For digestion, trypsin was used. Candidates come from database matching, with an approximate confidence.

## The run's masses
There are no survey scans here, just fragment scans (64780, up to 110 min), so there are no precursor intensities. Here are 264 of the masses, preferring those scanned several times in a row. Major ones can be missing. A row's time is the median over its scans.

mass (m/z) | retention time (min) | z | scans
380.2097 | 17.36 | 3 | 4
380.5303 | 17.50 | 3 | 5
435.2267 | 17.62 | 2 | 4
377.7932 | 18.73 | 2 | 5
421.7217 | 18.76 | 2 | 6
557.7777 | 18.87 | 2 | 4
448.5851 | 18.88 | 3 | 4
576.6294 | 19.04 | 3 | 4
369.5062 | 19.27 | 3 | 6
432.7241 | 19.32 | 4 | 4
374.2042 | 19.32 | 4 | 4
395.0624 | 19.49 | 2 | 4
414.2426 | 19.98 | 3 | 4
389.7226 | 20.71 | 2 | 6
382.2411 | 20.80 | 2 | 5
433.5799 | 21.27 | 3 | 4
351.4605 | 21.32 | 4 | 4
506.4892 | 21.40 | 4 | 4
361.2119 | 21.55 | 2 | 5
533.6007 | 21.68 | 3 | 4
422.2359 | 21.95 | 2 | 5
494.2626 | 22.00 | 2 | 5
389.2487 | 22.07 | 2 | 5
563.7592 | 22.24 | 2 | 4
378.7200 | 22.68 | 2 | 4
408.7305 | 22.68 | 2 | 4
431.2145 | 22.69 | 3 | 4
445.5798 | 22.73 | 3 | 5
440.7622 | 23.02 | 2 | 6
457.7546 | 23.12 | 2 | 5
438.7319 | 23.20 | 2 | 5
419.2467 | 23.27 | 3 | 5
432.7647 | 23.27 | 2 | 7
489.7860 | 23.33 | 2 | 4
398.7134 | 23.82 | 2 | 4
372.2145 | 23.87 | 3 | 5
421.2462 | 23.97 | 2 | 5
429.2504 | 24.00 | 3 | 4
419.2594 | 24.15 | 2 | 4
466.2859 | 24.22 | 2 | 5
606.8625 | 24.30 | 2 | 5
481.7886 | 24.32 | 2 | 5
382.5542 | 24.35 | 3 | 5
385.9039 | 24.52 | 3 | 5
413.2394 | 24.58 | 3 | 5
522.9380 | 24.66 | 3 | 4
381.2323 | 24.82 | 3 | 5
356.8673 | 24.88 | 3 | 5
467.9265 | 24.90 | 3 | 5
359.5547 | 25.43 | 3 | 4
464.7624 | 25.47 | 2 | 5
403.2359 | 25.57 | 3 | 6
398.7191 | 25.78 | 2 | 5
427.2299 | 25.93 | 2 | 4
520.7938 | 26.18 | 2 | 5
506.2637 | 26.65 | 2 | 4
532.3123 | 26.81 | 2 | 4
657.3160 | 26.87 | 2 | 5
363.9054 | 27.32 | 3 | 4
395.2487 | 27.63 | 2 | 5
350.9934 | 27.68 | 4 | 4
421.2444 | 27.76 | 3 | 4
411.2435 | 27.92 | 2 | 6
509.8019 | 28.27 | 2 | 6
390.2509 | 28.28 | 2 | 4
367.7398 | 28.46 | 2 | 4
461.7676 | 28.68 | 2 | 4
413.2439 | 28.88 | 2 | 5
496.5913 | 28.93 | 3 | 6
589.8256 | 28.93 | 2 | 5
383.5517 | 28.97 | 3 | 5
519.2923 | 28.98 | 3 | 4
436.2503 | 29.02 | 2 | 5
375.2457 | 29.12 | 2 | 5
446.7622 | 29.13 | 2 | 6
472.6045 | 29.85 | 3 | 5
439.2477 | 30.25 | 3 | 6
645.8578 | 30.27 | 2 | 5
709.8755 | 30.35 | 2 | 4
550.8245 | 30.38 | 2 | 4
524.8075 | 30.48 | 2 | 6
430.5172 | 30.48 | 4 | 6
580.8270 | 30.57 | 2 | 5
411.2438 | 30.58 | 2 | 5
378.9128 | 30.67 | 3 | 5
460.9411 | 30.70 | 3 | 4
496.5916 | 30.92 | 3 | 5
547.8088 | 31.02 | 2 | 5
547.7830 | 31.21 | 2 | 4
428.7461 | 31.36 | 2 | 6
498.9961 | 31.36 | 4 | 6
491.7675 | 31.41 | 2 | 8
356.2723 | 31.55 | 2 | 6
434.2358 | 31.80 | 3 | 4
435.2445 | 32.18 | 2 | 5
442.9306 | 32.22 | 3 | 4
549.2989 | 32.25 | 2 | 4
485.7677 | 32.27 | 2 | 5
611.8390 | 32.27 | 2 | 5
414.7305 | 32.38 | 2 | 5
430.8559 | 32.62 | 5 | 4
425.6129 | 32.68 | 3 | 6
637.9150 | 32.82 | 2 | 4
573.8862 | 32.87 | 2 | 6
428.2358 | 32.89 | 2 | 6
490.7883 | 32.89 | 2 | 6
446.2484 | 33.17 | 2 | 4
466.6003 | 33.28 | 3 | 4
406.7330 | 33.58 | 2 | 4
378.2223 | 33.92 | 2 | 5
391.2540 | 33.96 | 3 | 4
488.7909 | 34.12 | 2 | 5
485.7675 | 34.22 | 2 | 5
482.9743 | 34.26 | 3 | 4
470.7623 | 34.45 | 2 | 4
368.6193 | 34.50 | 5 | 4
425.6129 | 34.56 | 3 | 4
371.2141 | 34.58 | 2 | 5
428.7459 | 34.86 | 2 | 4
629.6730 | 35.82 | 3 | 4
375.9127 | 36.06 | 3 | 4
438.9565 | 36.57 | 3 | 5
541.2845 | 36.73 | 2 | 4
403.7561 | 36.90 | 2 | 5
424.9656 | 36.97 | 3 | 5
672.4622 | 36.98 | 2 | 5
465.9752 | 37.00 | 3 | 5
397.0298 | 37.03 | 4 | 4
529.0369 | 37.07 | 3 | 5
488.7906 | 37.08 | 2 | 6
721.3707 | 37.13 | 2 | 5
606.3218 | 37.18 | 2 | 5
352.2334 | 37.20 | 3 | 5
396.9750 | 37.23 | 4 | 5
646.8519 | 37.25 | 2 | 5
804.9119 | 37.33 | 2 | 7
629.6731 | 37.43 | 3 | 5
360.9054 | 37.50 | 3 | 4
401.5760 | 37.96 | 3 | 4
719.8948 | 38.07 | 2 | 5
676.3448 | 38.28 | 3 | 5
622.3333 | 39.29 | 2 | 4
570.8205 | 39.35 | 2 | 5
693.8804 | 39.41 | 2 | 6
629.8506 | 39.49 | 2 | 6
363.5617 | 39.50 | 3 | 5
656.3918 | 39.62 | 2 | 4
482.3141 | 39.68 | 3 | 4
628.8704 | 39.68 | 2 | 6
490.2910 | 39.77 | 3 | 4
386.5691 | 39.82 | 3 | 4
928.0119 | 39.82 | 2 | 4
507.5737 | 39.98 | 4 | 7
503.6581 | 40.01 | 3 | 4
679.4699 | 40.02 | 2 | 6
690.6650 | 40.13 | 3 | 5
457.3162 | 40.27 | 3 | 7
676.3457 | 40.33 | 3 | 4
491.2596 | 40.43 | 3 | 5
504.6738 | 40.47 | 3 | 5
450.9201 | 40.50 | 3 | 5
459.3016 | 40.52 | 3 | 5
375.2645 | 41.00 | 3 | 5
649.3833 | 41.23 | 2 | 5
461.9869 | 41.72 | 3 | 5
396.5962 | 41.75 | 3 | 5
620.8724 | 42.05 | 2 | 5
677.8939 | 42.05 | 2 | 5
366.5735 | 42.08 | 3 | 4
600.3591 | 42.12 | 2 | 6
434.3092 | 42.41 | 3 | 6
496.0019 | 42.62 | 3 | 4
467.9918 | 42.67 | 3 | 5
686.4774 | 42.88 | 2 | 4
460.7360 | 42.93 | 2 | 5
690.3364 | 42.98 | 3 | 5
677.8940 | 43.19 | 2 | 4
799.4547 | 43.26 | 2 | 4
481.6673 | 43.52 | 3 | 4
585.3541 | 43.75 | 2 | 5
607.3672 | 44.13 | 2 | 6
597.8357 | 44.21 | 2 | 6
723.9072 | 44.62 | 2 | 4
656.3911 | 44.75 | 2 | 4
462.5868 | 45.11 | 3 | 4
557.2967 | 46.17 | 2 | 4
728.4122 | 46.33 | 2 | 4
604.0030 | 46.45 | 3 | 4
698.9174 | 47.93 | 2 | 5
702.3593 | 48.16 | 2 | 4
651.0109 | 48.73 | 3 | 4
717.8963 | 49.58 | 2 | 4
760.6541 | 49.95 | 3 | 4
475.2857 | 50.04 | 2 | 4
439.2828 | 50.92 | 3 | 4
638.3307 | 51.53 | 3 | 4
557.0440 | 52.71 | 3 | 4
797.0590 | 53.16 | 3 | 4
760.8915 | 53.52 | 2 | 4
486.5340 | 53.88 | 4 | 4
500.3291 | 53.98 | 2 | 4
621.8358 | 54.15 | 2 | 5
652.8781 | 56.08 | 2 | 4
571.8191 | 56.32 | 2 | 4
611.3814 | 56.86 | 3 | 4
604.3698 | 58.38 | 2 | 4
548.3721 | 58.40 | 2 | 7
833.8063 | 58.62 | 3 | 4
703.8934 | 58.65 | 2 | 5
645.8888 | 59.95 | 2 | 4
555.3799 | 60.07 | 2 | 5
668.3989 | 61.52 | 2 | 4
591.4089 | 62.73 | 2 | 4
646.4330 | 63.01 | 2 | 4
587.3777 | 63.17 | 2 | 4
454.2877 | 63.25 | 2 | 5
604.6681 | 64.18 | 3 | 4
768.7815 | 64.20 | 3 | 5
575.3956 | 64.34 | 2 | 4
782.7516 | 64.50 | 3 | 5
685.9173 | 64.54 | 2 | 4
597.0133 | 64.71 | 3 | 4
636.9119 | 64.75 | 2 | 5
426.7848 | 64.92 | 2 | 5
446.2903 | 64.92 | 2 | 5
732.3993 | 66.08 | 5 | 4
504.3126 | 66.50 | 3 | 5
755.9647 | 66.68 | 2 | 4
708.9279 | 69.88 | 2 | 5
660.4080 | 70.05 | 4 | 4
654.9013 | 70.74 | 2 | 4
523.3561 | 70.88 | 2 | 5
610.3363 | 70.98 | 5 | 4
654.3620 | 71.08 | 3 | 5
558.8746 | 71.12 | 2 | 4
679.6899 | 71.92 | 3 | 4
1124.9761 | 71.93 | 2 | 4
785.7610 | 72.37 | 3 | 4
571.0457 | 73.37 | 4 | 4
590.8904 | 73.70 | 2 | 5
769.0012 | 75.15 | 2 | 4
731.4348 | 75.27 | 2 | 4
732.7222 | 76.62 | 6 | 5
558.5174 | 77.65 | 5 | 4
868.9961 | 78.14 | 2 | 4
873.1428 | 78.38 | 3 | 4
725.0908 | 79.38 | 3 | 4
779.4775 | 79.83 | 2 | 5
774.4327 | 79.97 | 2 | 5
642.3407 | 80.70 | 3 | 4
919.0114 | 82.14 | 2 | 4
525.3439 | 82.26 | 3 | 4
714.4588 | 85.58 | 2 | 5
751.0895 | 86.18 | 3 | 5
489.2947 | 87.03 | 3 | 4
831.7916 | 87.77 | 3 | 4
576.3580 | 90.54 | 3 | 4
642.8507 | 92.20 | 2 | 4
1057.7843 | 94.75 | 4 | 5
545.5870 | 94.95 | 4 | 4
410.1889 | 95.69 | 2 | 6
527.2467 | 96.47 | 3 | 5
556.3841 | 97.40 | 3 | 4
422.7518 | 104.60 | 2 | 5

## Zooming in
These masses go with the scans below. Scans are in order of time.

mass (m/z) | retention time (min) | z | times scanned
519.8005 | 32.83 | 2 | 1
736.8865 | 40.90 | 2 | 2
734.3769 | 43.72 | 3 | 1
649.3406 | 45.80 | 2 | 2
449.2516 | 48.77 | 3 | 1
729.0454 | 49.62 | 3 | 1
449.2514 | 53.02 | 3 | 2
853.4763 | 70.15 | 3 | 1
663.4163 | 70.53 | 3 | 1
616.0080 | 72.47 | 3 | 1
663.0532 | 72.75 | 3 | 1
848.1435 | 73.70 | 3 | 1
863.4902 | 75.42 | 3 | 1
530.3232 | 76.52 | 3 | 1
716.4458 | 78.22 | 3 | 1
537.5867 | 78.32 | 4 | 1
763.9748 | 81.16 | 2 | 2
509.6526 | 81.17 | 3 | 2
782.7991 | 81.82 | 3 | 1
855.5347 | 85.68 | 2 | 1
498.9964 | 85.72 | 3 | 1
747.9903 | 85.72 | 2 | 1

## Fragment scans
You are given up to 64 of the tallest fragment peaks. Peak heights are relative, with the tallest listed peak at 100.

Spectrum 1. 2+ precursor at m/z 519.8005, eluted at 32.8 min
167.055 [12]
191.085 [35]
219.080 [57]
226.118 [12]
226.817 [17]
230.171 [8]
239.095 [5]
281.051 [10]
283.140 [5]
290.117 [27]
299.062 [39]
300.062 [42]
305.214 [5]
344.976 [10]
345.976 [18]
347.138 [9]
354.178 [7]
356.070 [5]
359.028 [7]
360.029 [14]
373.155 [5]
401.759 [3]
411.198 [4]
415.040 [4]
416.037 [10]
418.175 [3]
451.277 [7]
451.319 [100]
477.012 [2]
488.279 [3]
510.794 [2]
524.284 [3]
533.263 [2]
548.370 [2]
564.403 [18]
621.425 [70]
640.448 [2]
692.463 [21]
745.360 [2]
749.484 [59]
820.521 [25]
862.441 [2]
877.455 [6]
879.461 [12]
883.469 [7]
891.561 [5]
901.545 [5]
Candidates:
1) M(ox)AAGAGIK(tmtpro) (confidence 0.99)
Interpreted peaks: 191.085: a(2)+; 219.080: b(2)+; 226.118: b(3)-CH4SO+; 283.140: b(4)-CH4SO+; 290.117: b(3)+; 305.214: intact tag; 347.138: b(4)+; 354.178: b(5)-CH4SO+; 411.198: b(6)-CH4SO+; 418.175: b(5)+; 451.319: y(1)+; 510.794: prec-H2O++; 524.284: b(7)-CH4SO+; 564.403: y(2)+; 621.425: y(3)+; 692.463: y(4)+; 749.484: y(5)+; 820.521: y(6)+; 891.561: y(7)+

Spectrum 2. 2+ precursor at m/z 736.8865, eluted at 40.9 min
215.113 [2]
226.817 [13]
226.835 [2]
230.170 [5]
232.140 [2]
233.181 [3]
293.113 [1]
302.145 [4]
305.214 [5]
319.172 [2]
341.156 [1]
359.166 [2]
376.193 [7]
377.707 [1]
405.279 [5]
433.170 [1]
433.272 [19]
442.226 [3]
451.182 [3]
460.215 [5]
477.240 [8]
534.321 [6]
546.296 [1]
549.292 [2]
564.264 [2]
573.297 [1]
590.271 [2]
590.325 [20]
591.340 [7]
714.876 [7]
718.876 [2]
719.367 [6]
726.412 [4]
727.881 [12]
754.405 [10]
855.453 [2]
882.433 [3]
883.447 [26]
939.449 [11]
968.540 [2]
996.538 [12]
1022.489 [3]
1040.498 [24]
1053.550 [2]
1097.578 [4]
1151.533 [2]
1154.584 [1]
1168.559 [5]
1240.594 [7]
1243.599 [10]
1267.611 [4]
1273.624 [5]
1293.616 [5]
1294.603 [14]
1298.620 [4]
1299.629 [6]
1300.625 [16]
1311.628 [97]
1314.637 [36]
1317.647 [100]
Candidates:
1) (tmtpro)-QTGYEITGSGR (confidence 0.99)
Interpreted peaks: 215.113: y(2)-NH3+; 232.140: y(2)+; 302.145: y(3)-NH3+; 305.214: intact tag; 319.172: y(3)+; 359.166: y(4)-NH3+; 376.193: y(4)+; 405.279: a(1)+; 433.272: b(1)+; 451.182: int(TGYE); 460.215: y(5)-NH3+; 477.240: y(5)+; 534.321: b(2)+; 573.297: y(6)-NH3+; 590.325: y(6)+; 591.340: b(3)+; 719.367: y(7)+; 726.412: a(4)+; 727.881: prec-H2O++; 754.405: b(4)+; 855.453: a(5)+; 882.433: y(8)+; 883.447: b(5)+; 939.449: y(9)+; 968.540: a(6)+; 996.538: b(6)+; 1022.489: y(10)-H2O+; 1040.498: y(10)+; 1097.578: b(7)+

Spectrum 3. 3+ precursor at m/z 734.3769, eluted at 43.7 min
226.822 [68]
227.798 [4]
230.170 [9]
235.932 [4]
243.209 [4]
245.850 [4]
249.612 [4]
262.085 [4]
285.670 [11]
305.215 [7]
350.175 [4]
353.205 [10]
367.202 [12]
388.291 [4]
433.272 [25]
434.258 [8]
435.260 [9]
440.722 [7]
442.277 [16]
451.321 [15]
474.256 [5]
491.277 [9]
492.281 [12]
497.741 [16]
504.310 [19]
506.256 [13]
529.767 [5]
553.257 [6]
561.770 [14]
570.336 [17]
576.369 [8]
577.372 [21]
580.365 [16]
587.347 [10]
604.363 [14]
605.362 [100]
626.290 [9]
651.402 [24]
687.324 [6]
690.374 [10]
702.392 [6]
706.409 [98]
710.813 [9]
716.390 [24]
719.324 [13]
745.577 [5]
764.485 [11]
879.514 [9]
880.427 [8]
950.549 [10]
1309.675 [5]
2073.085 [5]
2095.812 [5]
Candidates:
1) (tmtpro)-HQYM(ox)NQEADLAEK(tmtpro) (confidence 0.99)
Interpreted peaks: 285.670: b(2)++; 305.215: intact tag; 367.202: b(3)++; 440.722: b(4)++; 442.277: b(1)+; 451.321: y(1)+; 497.741: b(5)++; 553.257: b(6)-NH3++; 561.770: b(6)++; 570.336: b(2)+; 580.365: y(2)+; 626.290: b(7)++; 651.402: y(3)+; 710.813: b(9)-NH3++; 719.324: b(9)++; 764.485: y(4)+; 879.514: y(5)+; 880.427: b(4)+; 950.549: y(6)+

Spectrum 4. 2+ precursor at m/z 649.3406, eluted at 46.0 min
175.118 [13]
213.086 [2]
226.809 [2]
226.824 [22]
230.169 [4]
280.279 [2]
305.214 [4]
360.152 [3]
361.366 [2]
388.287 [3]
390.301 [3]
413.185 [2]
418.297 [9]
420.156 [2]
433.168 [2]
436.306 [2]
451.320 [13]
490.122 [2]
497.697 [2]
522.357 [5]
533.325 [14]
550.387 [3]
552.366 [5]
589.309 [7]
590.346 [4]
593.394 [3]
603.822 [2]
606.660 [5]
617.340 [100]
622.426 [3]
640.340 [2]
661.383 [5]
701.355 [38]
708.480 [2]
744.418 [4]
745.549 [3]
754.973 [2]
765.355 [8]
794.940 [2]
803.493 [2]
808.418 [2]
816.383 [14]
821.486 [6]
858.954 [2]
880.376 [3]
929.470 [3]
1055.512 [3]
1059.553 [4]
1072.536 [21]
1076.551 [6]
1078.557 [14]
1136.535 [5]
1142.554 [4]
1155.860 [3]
Candidates:
1) (tmtpro)-LN(deam)GAM(ox)ISDR (confidence 0.99)
Interpreted peaks: 175.118: y(1)+; 305.214: intact tag; 360.152: y(3)-NH3+; 390.301: a(1)+; 418.297: b(1)+; 533.325: b(2)+; 590.346: b(3)+; 617.340: prec-CH4SO++; 640.340: prec-H2O++; 661.383: b(4)+; 701.355: y(7)-CH4SO+; 744.418: b(5)-CH4SO+; 765.355: y(7)+; 808.418: b(5)+; 816.383: y(8)-CH4SO+; 880.376: y(8)+

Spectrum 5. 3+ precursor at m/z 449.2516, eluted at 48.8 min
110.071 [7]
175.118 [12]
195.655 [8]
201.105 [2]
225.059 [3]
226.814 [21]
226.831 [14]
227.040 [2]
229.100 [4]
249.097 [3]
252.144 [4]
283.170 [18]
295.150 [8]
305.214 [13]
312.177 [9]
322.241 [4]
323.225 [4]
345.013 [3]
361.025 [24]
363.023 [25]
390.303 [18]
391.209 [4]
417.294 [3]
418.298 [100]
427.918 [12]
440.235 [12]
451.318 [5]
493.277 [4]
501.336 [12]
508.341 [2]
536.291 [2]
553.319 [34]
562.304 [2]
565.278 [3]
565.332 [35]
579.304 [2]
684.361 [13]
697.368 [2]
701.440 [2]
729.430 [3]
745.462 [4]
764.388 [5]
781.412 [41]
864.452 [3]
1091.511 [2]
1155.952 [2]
Candidates:
1) (tmtpro)-IM(ox)PMLQHR (confidence 0.99)
Interpreted peaks: 110.071: Imm-H; 175.118: y(1)+; 201.105: int(PM-CO); 229.100: int(PM); 295.150: y(2)-NH3+; 305.214: intact tag; 312.177: y(2)+; 390.303: a(1)+; 391.209: y(6)++; 418.298: b(1)+; 427.918: prec-CH4SO+++; 440.235: y(3)+; 501.336: b(2)-CH4SO+; 536.291: y(4)-NH3+; 553.319: y(4)+; 565.332: b(2)+; 684.361: y(5)+; 729.430: b(4)-CH4SO+; 764.388: y(6)-NH3+; 781.412: y(6)+; 864.452: y(7)-CH4SO+

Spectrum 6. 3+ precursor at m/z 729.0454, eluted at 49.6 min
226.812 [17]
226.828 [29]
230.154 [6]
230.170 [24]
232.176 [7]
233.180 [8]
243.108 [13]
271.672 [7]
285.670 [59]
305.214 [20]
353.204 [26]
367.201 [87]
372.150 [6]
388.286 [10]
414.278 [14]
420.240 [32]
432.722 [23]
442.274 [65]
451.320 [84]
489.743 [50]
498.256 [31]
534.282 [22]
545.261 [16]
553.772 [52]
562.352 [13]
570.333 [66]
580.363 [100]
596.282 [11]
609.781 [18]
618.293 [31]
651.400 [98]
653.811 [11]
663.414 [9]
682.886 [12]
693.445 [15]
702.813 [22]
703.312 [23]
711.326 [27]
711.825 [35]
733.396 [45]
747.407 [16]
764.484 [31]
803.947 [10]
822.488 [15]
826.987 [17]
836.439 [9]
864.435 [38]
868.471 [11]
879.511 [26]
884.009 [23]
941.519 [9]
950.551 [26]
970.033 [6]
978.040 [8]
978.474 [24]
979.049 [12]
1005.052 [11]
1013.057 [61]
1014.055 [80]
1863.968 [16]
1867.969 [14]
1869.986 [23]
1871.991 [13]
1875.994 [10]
Compared with scan 3, this peptide measures about 15.99 Da lighter. Shared peaks include scan 3's b(2)++, b(3)++, y(1)+, y(2)+, y(3)+, y(4)+, y(5)+ and y(6)+. Shifted by that mass, divided by the ion's charge: that scan's b(4)+ to 864.435, b(4)++ to 432.722, b(5)++ to 489.743, b(6)++ to 553.772, b(7)++ to 618.293.
Candidates:
1) (tmtpro)-HQYMNQEADLAEK(tmtpro) (confidence 0.99)
Interpreted peaks: 243.108: int(NQ); 285.670: b(2)++; 305.214: intact tag; 367.201: b(3)++; 372.150: int(NQE); 414.278: a(1)+; 432.722: b(4)++; 442.274: b(1)+; 451.320: y(1)+; 489.743: b(5)++; 545.261: b(6)-NH3++; 553.772: b(6)++; 562.352: y(2)-H2O+; 570.333: b(2)+; 580.363: y(2)+; 609.781: b(7)-NH3++; 618.293: b(7)++; 651.400: y(3)+; 653.811: b(8)++; 702.813: b(9)-NH3++; 703.312: b(9)-NH3++ isotope; 711.326: b(9)++; 711.825: b(9)++ isotope; 733.396: b(3)+; 764.484: y(4)+; 836.439: a(4)+; 864.435: b(4)+; 879.511: y(5)+; 950.551: y(6)+; 978.474: b(5)+

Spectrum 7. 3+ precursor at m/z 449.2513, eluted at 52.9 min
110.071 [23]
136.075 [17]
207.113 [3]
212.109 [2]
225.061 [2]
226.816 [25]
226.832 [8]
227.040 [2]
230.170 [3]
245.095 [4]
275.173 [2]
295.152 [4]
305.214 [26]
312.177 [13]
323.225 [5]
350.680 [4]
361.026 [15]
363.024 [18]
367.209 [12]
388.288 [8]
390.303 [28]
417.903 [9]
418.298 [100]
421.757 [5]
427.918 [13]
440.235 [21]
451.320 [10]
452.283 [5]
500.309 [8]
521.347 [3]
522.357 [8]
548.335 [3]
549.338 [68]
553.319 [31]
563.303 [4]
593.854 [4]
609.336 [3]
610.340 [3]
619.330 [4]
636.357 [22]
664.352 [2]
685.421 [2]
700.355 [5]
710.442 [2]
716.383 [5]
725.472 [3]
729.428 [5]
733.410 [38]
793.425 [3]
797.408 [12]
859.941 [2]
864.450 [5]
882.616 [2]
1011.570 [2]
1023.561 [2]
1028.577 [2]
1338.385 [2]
The same precursor as scan 5, but 4 min later. A modification may sit on another residue here, which would move the fragments between the two sites. Shared peaks include that scan's b(1)+, y(2)+, y(3)+ and y(4)+.
Candidates:
1) (tmtpro)-IMPM(ox)LQHR (confidence 0.99)
Interpreted peaks: 110.071: Imm-H; 212.109: y(3)-NH3++; 245.095: int(PM(ox)); 295.152: y(2)-NH3+; 305.214: intact tag; 312.177: y(2)+; 350.680: y(5)++; 390.303: a(1)+; 418.298: b(1)+; 427.918: prec-CH4SO+++; 440.235: y(3)+; 521.347: a(2)+; 549.338: b(2)+; 553.319: y(4)+; 636.357: y(5)-CH4SO+; 700.355: y(5)+; 729.428: b(4)-CH4SO+; 733.410: y(6)-CH4SO+; 793.425: b(4)+; 797.408: y(6)+; 864.450: y(7)-CH4SO+

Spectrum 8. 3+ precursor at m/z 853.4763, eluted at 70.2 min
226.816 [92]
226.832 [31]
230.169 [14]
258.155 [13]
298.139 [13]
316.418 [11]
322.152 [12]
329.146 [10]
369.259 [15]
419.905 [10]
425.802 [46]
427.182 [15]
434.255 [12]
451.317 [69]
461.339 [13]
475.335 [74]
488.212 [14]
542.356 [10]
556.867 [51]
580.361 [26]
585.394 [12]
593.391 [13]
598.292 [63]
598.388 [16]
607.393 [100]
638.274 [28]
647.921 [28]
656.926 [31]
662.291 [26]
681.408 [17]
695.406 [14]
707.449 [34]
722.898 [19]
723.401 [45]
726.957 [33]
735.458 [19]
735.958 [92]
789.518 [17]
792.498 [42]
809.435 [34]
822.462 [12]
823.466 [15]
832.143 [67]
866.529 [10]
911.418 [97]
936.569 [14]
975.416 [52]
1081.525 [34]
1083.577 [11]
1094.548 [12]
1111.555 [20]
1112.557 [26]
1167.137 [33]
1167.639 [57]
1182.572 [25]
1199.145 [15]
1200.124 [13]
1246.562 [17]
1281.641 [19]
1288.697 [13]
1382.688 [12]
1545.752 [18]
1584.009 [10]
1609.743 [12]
Candidates:
1) (tmtpro)-K(tmtpro)LVYTVTGLPTDNPEM(ox)R (confidence 0.99)
Interpreted peaks: 258.155: y(2)-CH4SO+; 322.152: y(2)+; 369.259: b(1)++; 425.802: b(2)++; 475.335: b(3)++; 488.212: y(8)++; 556.867: b(4)++; 598.292: y(5)-CH4SO+; 598.388: b(5)-H2O++; 607.393: b(5)++; 647.921: b(6)-H2O++; 656.926: b(6)++; 662.291: y(5)+; 707.449: b(7)++; 726.957: b(8)-H2O++; 735.958: b(8)++; 792.498: b(9)++; 832.143: prec-CH4SO+++; 911.418: y(8)-CH4SO+; 975.416: y(8)+; 1081.525: y(10)-CH4SO+; 1182.572: y(11)-CH4SO+; 1246.562: y(11)+; 1281.641: y(12)-CH4SO+; 1382.688: y(13)-CH4SO+; 1545.752: y(14)-CH4SO+; 1584.009: b(9)+; 1609.743: y(14)+

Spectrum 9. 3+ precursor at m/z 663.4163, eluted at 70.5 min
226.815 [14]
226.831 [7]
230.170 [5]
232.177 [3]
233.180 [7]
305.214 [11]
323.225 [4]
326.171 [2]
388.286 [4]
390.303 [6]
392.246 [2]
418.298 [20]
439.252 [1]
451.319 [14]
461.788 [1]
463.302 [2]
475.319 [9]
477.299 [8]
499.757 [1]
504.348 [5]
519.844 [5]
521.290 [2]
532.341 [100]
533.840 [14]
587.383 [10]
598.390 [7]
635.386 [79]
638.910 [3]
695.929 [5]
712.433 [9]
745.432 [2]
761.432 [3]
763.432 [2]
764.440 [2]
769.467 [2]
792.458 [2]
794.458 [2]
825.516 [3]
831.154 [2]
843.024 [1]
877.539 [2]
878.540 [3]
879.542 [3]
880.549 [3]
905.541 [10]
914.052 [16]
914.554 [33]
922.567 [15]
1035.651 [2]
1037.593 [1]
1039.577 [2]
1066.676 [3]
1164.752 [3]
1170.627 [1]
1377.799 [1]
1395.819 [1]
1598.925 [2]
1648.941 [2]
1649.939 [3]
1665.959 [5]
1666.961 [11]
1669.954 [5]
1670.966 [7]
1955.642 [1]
Candidates:
1) (tmtpro)-SEK(tmtpro)LPLNFK(tmtpro) (confidence 0.99)
Interpreted peaks: 305.214: intact tag; 392.246: b(1)+; 451.319: y(1)+; 461.788: y(5)++; 477.299: b(3)++; 521.290: b(2)+; 533.840: b(4)++; 598.390: y(2)+; 638.910: b(6)++; 695.929: b(7)++; 712.433: y(3)+; 769.467: b(8)++; 825.516: y(4)+; 905.541: y(5)-NH3+; 922.567: y(5)+; 1035.651: y(6)+; 1066.676: b(4)+

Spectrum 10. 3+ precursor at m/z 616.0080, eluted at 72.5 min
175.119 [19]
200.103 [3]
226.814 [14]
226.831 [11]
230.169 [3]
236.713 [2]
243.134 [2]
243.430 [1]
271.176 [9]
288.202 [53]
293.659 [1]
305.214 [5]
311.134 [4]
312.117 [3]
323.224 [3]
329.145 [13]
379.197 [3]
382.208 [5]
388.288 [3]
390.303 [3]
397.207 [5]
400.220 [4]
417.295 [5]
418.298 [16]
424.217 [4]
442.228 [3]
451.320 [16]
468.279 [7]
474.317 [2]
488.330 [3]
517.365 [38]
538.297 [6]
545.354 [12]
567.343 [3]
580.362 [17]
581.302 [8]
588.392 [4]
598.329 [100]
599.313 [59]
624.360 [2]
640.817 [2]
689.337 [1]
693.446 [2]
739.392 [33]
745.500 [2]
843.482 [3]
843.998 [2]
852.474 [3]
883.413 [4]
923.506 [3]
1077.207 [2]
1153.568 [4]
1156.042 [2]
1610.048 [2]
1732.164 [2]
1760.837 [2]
Candidates:
1) (tmtpro)-YVGDIADDIEK(tmtpro) (confidence 0.99)
Interpreted peaks: 305.214: intact tag; 451.320: y(1)+; 468.279: b(1)+; 567.343: b(2)+; 580.362: y(2)+; 624.360: b(3)+; 693.446: y(3)+; 739.392: b(4)+; 852.474: b(5)+; 923.506: b(6)+; 1153.568: b(8)+

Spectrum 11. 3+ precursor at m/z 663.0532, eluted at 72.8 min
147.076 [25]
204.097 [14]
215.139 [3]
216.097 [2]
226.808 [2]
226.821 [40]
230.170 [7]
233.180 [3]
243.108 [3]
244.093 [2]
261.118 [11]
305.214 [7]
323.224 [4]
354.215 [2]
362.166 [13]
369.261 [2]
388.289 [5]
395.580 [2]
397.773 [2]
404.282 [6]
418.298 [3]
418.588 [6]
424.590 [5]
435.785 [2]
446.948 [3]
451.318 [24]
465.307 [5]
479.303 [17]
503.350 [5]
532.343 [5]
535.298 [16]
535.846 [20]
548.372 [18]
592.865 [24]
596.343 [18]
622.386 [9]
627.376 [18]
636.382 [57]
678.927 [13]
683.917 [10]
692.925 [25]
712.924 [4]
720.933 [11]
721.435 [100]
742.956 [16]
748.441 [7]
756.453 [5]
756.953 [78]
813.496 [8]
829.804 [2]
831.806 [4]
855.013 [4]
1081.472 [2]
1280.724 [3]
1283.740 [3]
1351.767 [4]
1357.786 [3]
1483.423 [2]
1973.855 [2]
Candidates:
1) (tmtpro)-K(tmtpro)GYINSLGALTGGQ (confidence 0.99)
Interpreted peaks: 147.076: y(1)+; 204.097: y(2)+; 215.139: int(LT); 216.097: int(TGG); 243.108: y(3)-H2O+; 244.093: y(3)-NH3+; 261.118: y(3)+; 305.214: intact tag; 362.166: y(4)+; 369.261: b(1)++; 397.773: b(2)++; 479.303: b(3)++; 535.846: b(4)++; 592.865: b(5)++; 627.376: b(6)-H2O++; 636.382: b(6)++; 683.917: b(7)-H2O++; 692.925: b(7)++; 712.924: b(8)-NH3++; 721.435: b(8)++; 748.441: b(9)-NH3++; 756.953: b(9)++; 813.496: b(10)++; 855.013: b(11)-H2O++

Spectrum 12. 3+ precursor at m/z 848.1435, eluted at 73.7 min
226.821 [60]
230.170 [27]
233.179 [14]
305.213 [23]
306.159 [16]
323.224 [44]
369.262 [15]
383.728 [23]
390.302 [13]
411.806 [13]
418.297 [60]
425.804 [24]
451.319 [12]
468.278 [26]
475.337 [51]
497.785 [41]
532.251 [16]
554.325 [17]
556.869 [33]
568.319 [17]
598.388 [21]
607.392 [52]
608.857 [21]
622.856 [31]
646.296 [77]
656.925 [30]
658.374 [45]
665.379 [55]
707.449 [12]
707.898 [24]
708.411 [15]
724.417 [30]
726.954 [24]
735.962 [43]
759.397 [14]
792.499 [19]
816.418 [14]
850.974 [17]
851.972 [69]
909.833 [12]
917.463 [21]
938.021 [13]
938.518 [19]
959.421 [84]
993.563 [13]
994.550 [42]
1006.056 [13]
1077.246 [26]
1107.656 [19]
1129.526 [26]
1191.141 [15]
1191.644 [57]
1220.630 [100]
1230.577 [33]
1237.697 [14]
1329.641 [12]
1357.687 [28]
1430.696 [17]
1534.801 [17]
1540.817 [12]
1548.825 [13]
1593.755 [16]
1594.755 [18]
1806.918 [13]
Against scan 8, the neutral mass is about 16.00 Da lighter. Shared peaks include scan 8's b(2)++, b(3)++, b(4)++, b(5)++, b(6)++, b(7)++, b(8)++ and b(9)++. Shifted by that mass: that scan's y(2)+ to 306.159, y(5)+ to 646.296, y(8)+ to 959.421, y(11)+ to 1230.577, y(14)+ to 1593.755.
Candidates:
1) (tmtpro)-K(tmtpro)LVYTVTGLPTDNPEMR (confidence 0.99)
Interpreted peaks: 305.213: intact tag; 306.159: y(2)+; 369.262: b(1)++; 425.804: b(2)++; 475.337: b(3)++; 532.251: y(4)+; 556.869: b(4)++; 598.388: b(5)-H2O++; 607.392: b(5)++; 646.296: y(5)+; 656.925: b(6)++; 707.449: b(7)++; 726.954: b(8)-H2O++; 735.962: b(8)++; 792.499: b(9)++; 959.421: y(8)+; 1129.526: y(10)+; 1230.577: y(11)+; 1329.641: y(12)+; 1430.696: y(13)+; 1593.755: y(14)+; 1594.755: y(14)+ isotope

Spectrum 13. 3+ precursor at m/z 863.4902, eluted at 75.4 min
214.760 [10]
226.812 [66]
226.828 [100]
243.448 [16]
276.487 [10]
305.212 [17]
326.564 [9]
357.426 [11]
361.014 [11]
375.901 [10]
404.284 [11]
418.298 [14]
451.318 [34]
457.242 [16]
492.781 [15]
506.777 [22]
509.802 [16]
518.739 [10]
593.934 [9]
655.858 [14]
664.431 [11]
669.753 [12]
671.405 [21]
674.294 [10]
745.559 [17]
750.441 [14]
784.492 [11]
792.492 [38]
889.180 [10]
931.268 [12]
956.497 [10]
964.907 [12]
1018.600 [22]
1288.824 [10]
Candidates:
1) (tmtpro)-TQNHAGVIGAGFLPHLYGK(tmtpro) (confidence 0.90)
Interpreted peaks: 305.212: intact tag; 451.318: y(1)+; 457.242: b(6)++; 506.777: b(7)++; 509.802: y(6)++; 655.858: b(11)++; 671.405: y(3)+; 784.492: y(4)+; 1018.600: y(6)+

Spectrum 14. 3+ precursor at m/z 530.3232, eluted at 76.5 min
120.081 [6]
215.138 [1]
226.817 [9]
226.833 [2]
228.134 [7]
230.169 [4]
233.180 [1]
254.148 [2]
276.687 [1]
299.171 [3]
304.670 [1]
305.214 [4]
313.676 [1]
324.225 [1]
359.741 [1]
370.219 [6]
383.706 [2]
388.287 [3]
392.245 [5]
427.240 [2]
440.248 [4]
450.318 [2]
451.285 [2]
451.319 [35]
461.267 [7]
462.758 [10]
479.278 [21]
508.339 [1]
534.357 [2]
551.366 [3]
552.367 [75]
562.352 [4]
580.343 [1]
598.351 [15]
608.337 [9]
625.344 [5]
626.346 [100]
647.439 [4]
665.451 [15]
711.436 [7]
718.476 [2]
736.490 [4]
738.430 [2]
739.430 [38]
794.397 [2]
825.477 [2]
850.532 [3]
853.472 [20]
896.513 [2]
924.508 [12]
Candidates:
1) (tmtpro)-SSFINALTK(tmtpro) (confidence 0.99)
Interpreted peaks: 120.081: Imm-F; 215.138: int(LT); 228.134: int(IN); 276.687: y(2)++; 299.171: int(INA); 305.214: intact tag; 324.225: y(3)-H2O++; 359.741: y(4)-H2O++; 392.245: b(1)+; 451.285: a(2)+; 451.319: y(1)+; 461.267: b(2)-H2O+; 479.278: b(2)+; 534.357: y(2)-H2O+; 552.367: y(2)+; 598.351: a(3)+; 608.337: b(3)-H2O+; 626.346: b(3)+; 647.439: y(3)-H2O+; 665.451: y(3)+; 711.436: a(4)+; 718.476: y(4)-H2O+; 736.490: y(4)+; 739.430: b(4)+; 825.477: a(5)+; 850.532: y(5)+; 853.472: b(5)+; 896.513: a(6)+; 924.508: b(6)+

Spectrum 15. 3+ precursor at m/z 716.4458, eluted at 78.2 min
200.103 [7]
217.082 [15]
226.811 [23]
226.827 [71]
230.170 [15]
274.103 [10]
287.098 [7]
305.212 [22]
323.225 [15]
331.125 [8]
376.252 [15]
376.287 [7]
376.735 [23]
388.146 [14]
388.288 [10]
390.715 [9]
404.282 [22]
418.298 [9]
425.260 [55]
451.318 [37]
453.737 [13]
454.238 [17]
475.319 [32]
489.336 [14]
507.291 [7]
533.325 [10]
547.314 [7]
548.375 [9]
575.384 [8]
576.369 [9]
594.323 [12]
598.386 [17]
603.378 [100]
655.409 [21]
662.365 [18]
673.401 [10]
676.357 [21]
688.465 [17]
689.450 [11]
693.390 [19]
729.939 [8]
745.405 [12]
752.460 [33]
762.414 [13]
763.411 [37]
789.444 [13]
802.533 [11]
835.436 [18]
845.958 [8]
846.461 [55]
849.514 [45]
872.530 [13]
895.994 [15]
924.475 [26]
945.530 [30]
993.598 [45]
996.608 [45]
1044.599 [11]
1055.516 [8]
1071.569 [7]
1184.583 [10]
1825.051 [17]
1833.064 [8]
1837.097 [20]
Candidates:
1) (tmtpro)-VATLLGEK(tmtpro)EFK(tmtpro) (confidence 0.90)
Interpreted peaks: 305.212: intact tag; 376.287: a(1)+; 404.282: b(1)+; 451.318: y(1)+; 475.319: b(2)+; 548.375: a(3)+; 576.369: b(3)+; 598.386: y(2)+; 673.401: y(6)++; 689.450: b(4)+; 729.939: y(7)++; 802.533: b(5)+; 872.530: y(10)++
Apparently also in the isolation window: (tmtpro)-MASVSSGMQLPPGFK(tmtpro), 3+, precursor 715.73. Ions: 507.291: b(2)+; 594.323: b(3)+; 655.409: y(3)+; 693.390: b(4)+; 752.460: y(4)+; 849.514: y(5)+; 924.475: b(7)+; 1055.516: b(8)+

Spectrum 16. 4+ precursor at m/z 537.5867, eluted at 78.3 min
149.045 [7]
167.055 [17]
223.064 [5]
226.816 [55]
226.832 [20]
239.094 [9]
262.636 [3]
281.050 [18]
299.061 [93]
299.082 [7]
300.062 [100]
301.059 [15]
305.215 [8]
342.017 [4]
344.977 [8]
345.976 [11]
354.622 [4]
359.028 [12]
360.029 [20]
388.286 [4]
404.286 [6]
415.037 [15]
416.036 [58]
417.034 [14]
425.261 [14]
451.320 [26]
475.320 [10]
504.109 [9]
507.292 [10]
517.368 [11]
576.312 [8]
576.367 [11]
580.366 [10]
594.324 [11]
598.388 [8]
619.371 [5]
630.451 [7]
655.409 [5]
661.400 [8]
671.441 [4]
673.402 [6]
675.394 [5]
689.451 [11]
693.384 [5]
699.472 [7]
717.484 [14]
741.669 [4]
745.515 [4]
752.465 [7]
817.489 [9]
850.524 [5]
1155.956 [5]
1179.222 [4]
Same neutral mass as scan 15, in a different charge state and at about the same time. Shared peaks include that scan's b(1)+, b(2)+, b(3)+, b(4)+, y(1)+, y(2)+ and y(6)++.
Candidates:
1) (tmtpro)-VATLLGEK(tmtpro)EFK(tmtpro) (confidence 0.90)
Interpreted peaks: 305.215: intact tag; 404.286: b(1)+; 451.320: y(1)+; 475.320: b(2)+; 576.367: b(3)+; 580.366: y(4)++; 598.388: y(2)+; 671.441: b(4)-H2O+; 673.402: y(6)++; 689.451: b(4)+

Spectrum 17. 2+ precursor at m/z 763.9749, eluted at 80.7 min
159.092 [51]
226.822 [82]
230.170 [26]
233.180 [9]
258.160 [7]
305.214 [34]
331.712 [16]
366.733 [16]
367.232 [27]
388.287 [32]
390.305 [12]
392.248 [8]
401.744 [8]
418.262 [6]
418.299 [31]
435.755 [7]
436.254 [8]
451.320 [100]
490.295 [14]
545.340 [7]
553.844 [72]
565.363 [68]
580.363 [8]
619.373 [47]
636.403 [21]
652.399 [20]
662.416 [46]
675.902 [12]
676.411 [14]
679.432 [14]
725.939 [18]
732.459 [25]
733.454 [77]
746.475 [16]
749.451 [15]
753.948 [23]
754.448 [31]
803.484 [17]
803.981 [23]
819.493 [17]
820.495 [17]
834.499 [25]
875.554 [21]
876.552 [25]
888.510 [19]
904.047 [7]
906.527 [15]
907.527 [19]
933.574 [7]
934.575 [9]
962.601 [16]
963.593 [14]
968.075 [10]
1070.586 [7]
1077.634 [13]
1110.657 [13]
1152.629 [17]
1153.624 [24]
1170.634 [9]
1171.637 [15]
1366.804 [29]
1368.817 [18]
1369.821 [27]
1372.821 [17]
Candidates:
1) (tmtpro)-LFSPVIDK(tmtpro) (confidence 0.95)
Interpreted peaks: 305.214: intact tag; 390.305: a(1)+; 418.299: b(1)+; 451.320: y(1)+; 565.363: b(2)+; 652.399: b(3)+; 679.432: y(3)+; 749.451: b(4)+; 875.554: y(5)+
Apparently also in the isolation window: (tmtpro)-SLNISSYTWVTPANK(tmtpro), 3+, precursor 763.76. Ions: 619.373: b(3)+; 636.403: y(3)+; 732.459: b(4)+; 733.454: y(4)+; 819.493: b(5)+; 834.499: y(5)+; 906.527: b(6)+; 933.574: y(6)+; 1170.634: b(8)+

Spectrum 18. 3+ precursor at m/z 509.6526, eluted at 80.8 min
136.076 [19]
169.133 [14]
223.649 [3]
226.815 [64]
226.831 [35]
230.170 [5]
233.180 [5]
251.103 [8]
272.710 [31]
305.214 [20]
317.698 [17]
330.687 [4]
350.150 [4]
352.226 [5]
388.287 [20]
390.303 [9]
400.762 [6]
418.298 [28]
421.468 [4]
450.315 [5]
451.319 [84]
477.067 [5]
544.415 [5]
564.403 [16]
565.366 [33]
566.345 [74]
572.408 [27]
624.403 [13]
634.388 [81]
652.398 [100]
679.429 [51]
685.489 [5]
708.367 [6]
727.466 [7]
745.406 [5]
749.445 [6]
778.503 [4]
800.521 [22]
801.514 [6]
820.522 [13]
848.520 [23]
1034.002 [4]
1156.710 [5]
The same neutral mass as scan 17, in a different charge state and at about the same time. The peaks in common include that scan's b(1)+, b(2)+, b(3)+, b(4)+, y(1)+ and y(3)+.
Candidates:
1) (tmtpro)-LFSPVIDK(tmtpro) (confidence 0.99)
Interpreted peaks: 305.214: intact tag; 390.303: a(1)+; 418.298: b(1)+; 451.319: y(1)+; 565.366: b(2)+; 566.345: y(2)+; 624.403: a(3)+; 634.388: b(3)-H2O+; 652.398: b(3)+; 679.429: y(3)+; 749.445: b(4)+; 778.503: y(4)+; 820.522: a(5)+; 848.520: b(5)+

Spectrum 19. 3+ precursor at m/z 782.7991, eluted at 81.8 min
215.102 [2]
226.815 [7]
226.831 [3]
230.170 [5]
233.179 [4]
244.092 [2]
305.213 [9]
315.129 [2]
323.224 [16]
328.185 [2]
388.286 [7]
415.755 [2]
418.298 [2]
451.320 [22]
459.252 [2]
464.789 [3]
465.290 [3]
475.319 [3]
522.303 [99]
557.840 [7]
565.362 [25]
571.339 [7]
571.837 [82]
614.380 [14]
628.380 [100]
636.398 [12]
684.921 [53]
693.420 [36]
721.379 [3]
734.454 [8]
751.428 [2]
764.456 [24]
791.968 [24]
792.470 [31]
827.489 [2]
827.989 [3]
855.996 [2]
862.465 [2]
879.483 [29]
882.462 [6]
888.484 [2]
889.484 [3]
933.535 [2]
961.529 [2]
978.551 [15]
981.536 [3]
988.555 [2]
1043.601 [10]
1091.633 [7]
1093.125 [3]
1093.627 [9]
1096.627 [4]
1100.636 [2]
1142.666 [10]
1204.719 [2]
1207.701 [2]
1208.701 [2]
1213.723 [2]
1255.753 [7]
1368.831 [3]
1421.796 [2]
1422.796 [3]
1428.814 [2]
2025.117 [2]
Candidates:
1) (tmtpro)-LFLLENGIMYRLAGK(tmtpro) (confidence 0.30)
2) another sequence or form (confidence 0.70)
Interpreted peaks: 305.213: intact tag; 418.298: b(1)+; 451.320: y(1)+; 565.362: b(2)+; 571.837: y(7)++; 628.380: y(8)++; 1091.633: b(7)+; 1142.666: y(7)+; 1204.719: b(8)+; 1255.753: y(8)+

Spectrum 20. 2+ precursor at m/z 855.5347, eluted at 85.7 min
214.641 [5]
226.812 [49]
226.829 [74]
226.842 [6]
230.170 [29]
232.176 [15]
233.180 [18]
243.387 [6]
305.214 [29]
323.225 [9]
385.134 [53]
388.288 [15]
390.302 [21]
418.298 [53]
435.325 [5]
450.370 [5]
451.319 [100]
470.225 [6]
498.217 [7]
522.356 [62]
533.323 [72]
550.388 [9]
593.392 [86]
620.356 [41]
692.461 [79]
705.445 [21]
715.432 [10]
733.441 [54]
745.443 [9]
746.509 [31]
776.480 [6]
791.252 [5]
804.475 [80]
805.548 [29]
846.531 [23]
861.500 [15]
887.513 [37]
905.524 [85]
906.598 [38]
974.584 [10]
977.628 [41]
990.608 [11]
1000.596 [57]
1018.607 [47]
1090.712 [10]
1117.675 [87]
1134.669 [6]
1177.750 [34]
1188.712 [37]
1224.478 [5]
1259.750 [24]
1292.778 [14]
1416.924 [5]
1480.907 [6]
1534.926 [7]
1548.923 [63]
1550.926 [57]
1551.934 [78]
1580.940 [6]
Candidates:
1) (tmtpro)-LDSLATIVAAK(tmtpro) (confidence 0.99)
Interpreted peaks: 305.214: intact tag; 390.302: a(1)+; 418.298: b(1)+; 451.319: y(1)+; 522.356: y(2)+; 533.323: b(2)+; 593.392: y(3)+; 620.356: b(3)+; 692.461: y(4)+; 705.445: a(4)+; 715.432: b(4)-H2O+; 733.441: b(4)+; 776.480: a(5)+; 804.475: b(5)+; 805.548: y(5)+; 846.531: prec-H2O++; 887.513: b(6)-H2O+; 905.524: b(6)+; 906.598: y(6)+; 977.628: y(7)+; 990.608: a(7)+; 1000.596: b(7)-H2O+; 1018.607: b(7)+; 1090.712: y(8)+; 1117.675: b(8)+; 1177.750: y(9)+; 1188.712: b(9)+; 1259.750: b(10)+; 1292.778: y(10)+

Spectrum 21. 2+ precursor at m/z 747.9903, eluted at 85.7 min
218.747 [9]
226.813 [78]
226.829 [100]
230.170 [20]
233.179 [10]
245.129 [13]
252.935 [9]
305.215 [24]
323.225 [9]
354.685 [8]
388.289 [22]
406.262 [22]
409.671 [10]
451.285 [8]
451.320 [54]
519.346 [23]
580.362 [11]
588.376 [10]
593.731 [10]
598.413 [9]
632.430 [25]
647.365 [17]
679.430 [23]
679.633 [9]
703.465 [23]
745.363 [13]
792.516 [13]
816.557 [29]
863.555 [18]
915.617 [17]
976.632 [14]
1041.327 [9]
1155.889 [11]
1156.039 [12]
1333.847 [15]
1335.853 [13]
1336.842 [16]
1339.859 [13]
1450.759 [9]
Candidates:
1) (tmtpro)-TLLALVEK(tmtpro) (confidence 0.50)
2) (tmtpro)-TLIALVEK(tmtpro) (confidence 0.50)
Interpreted peaks, taking the likeliest candidate: 305.215: intact tag; 406.262: b(1)+; 451.320: y(1)+; 519.346: b(2)+; 580.362: y(2)+; 632.430: b(3)+; 679.430: y(3)+; 703.465: b(4)+; 792.516: y(4)+; 816.557: b(5)+; 863.555: y(5)+; 915.617: b(6)+; 976.632: y(6)+

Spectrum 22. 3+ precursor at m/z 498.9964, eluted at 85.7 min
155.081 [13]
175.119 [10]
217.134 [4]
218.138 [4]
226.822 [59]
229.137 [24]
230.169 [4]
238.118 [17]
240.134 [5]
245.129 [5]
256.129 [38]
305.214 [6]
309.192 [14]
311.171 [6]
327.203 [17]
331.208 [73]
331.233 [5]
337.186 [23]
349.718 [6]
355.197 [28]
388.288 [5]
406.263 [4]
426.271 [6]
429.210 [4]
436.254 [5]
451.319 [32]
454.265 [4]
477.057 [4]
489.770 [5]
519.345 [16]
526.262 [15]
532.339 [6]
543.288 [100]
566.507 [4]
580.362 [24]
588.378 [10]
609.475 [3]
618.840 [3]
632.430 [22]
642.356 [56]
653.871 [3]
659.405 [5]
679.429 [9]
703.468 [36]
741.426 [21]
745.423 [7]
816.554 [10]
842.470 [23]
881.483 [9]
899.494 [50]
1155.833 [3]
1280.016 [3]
Candidates:
1) (tmtpro)-TLLALVEK(tmtpro) (confidence 0.50)
2) (tmtpro)-TLIALVEK(tmtpro) (confidence 0.50)
Interpreted peaks, taking the likeliest candidate: 305.214: intact tag; 406.263: b(1)+; 451.319: y(1)+; 519.345: b(2)+; 580.362: y(2)+; 632.430: b(3)+; 679.429: y(3)+; 703.468: b(4)+; 816.554: b(5)+

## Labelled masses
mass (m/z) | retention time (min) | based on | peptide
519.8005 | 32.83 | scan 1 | M(ox)AAGAGIK(tmtpro)
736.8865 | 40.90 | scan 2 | (tmtpro)-QTGYEITGSGR
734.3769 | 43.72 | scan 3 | (tmtpro)-HQYM(ox)NQEADLAEK(tmtpro)
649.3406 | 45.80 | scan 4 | (tmtpro)-LN(deam)GAM(ox)ISDR
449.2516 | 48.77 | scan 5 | (tmtpro)-IM(ox)PMLQHR
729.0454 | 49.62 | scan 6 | (tmtpro)-HQYMNQEADLAEK(tmtpro)
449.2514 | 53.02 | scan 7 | (tmtpro)-IMPM(ox)LQHR
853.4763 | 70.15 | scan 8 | (tmtpro)-K(tmtpro)LVYTVTGLPTDNPEM(ox)R
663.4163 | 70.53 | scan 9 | (tmtpro)-SEK(tmtpro)LPLNFK(tmtpro)
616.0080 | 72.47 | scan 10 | (tmtpro)-YVGDIADDIEK(tmtpro)
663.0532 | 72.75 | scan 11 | (tmtpro)-K(tmtpro)GYINSLGALTGGQ
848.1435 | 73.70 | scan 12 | (tmtpro)-K(tmtpro)LVYTVTGLPTDNPEMR
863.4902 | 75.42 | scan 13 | (tmtpro)-TQNHAGVIGAGFLPHLYGK(tmtpro)
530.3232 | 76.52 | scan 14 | (tmtpro)-SSFINALTK(tmtpro)
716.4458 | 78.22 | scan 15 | (tmtpro)-VATLLGEK(tmtpro)EFK(tmtpro)
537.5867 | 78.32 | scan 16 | (tmtpro)-VATLLGEK(tmtpro)EFK(tmtpro)
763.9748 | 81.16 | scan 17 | (tmtpro)-LFSPVIDK(tmtpro)
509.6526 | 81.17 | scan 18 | (tmtpro)-LFSPVIDK(tmtpro)
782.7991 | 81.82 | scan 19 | (tmtpro)-LFLLENGIMYRLAGK(tmtpro) (only a guess)
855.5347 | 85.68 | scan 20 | (tmtpro)-LDSLATIVAAK(tmtpro)
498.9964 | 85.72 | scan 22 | (tmtpro)-TLLALVEK(tmtpro) (I or L uncertain)
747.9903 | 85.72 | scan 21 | (tmtpro)-TLLALVEK(tmtpro) (I or L uncertain)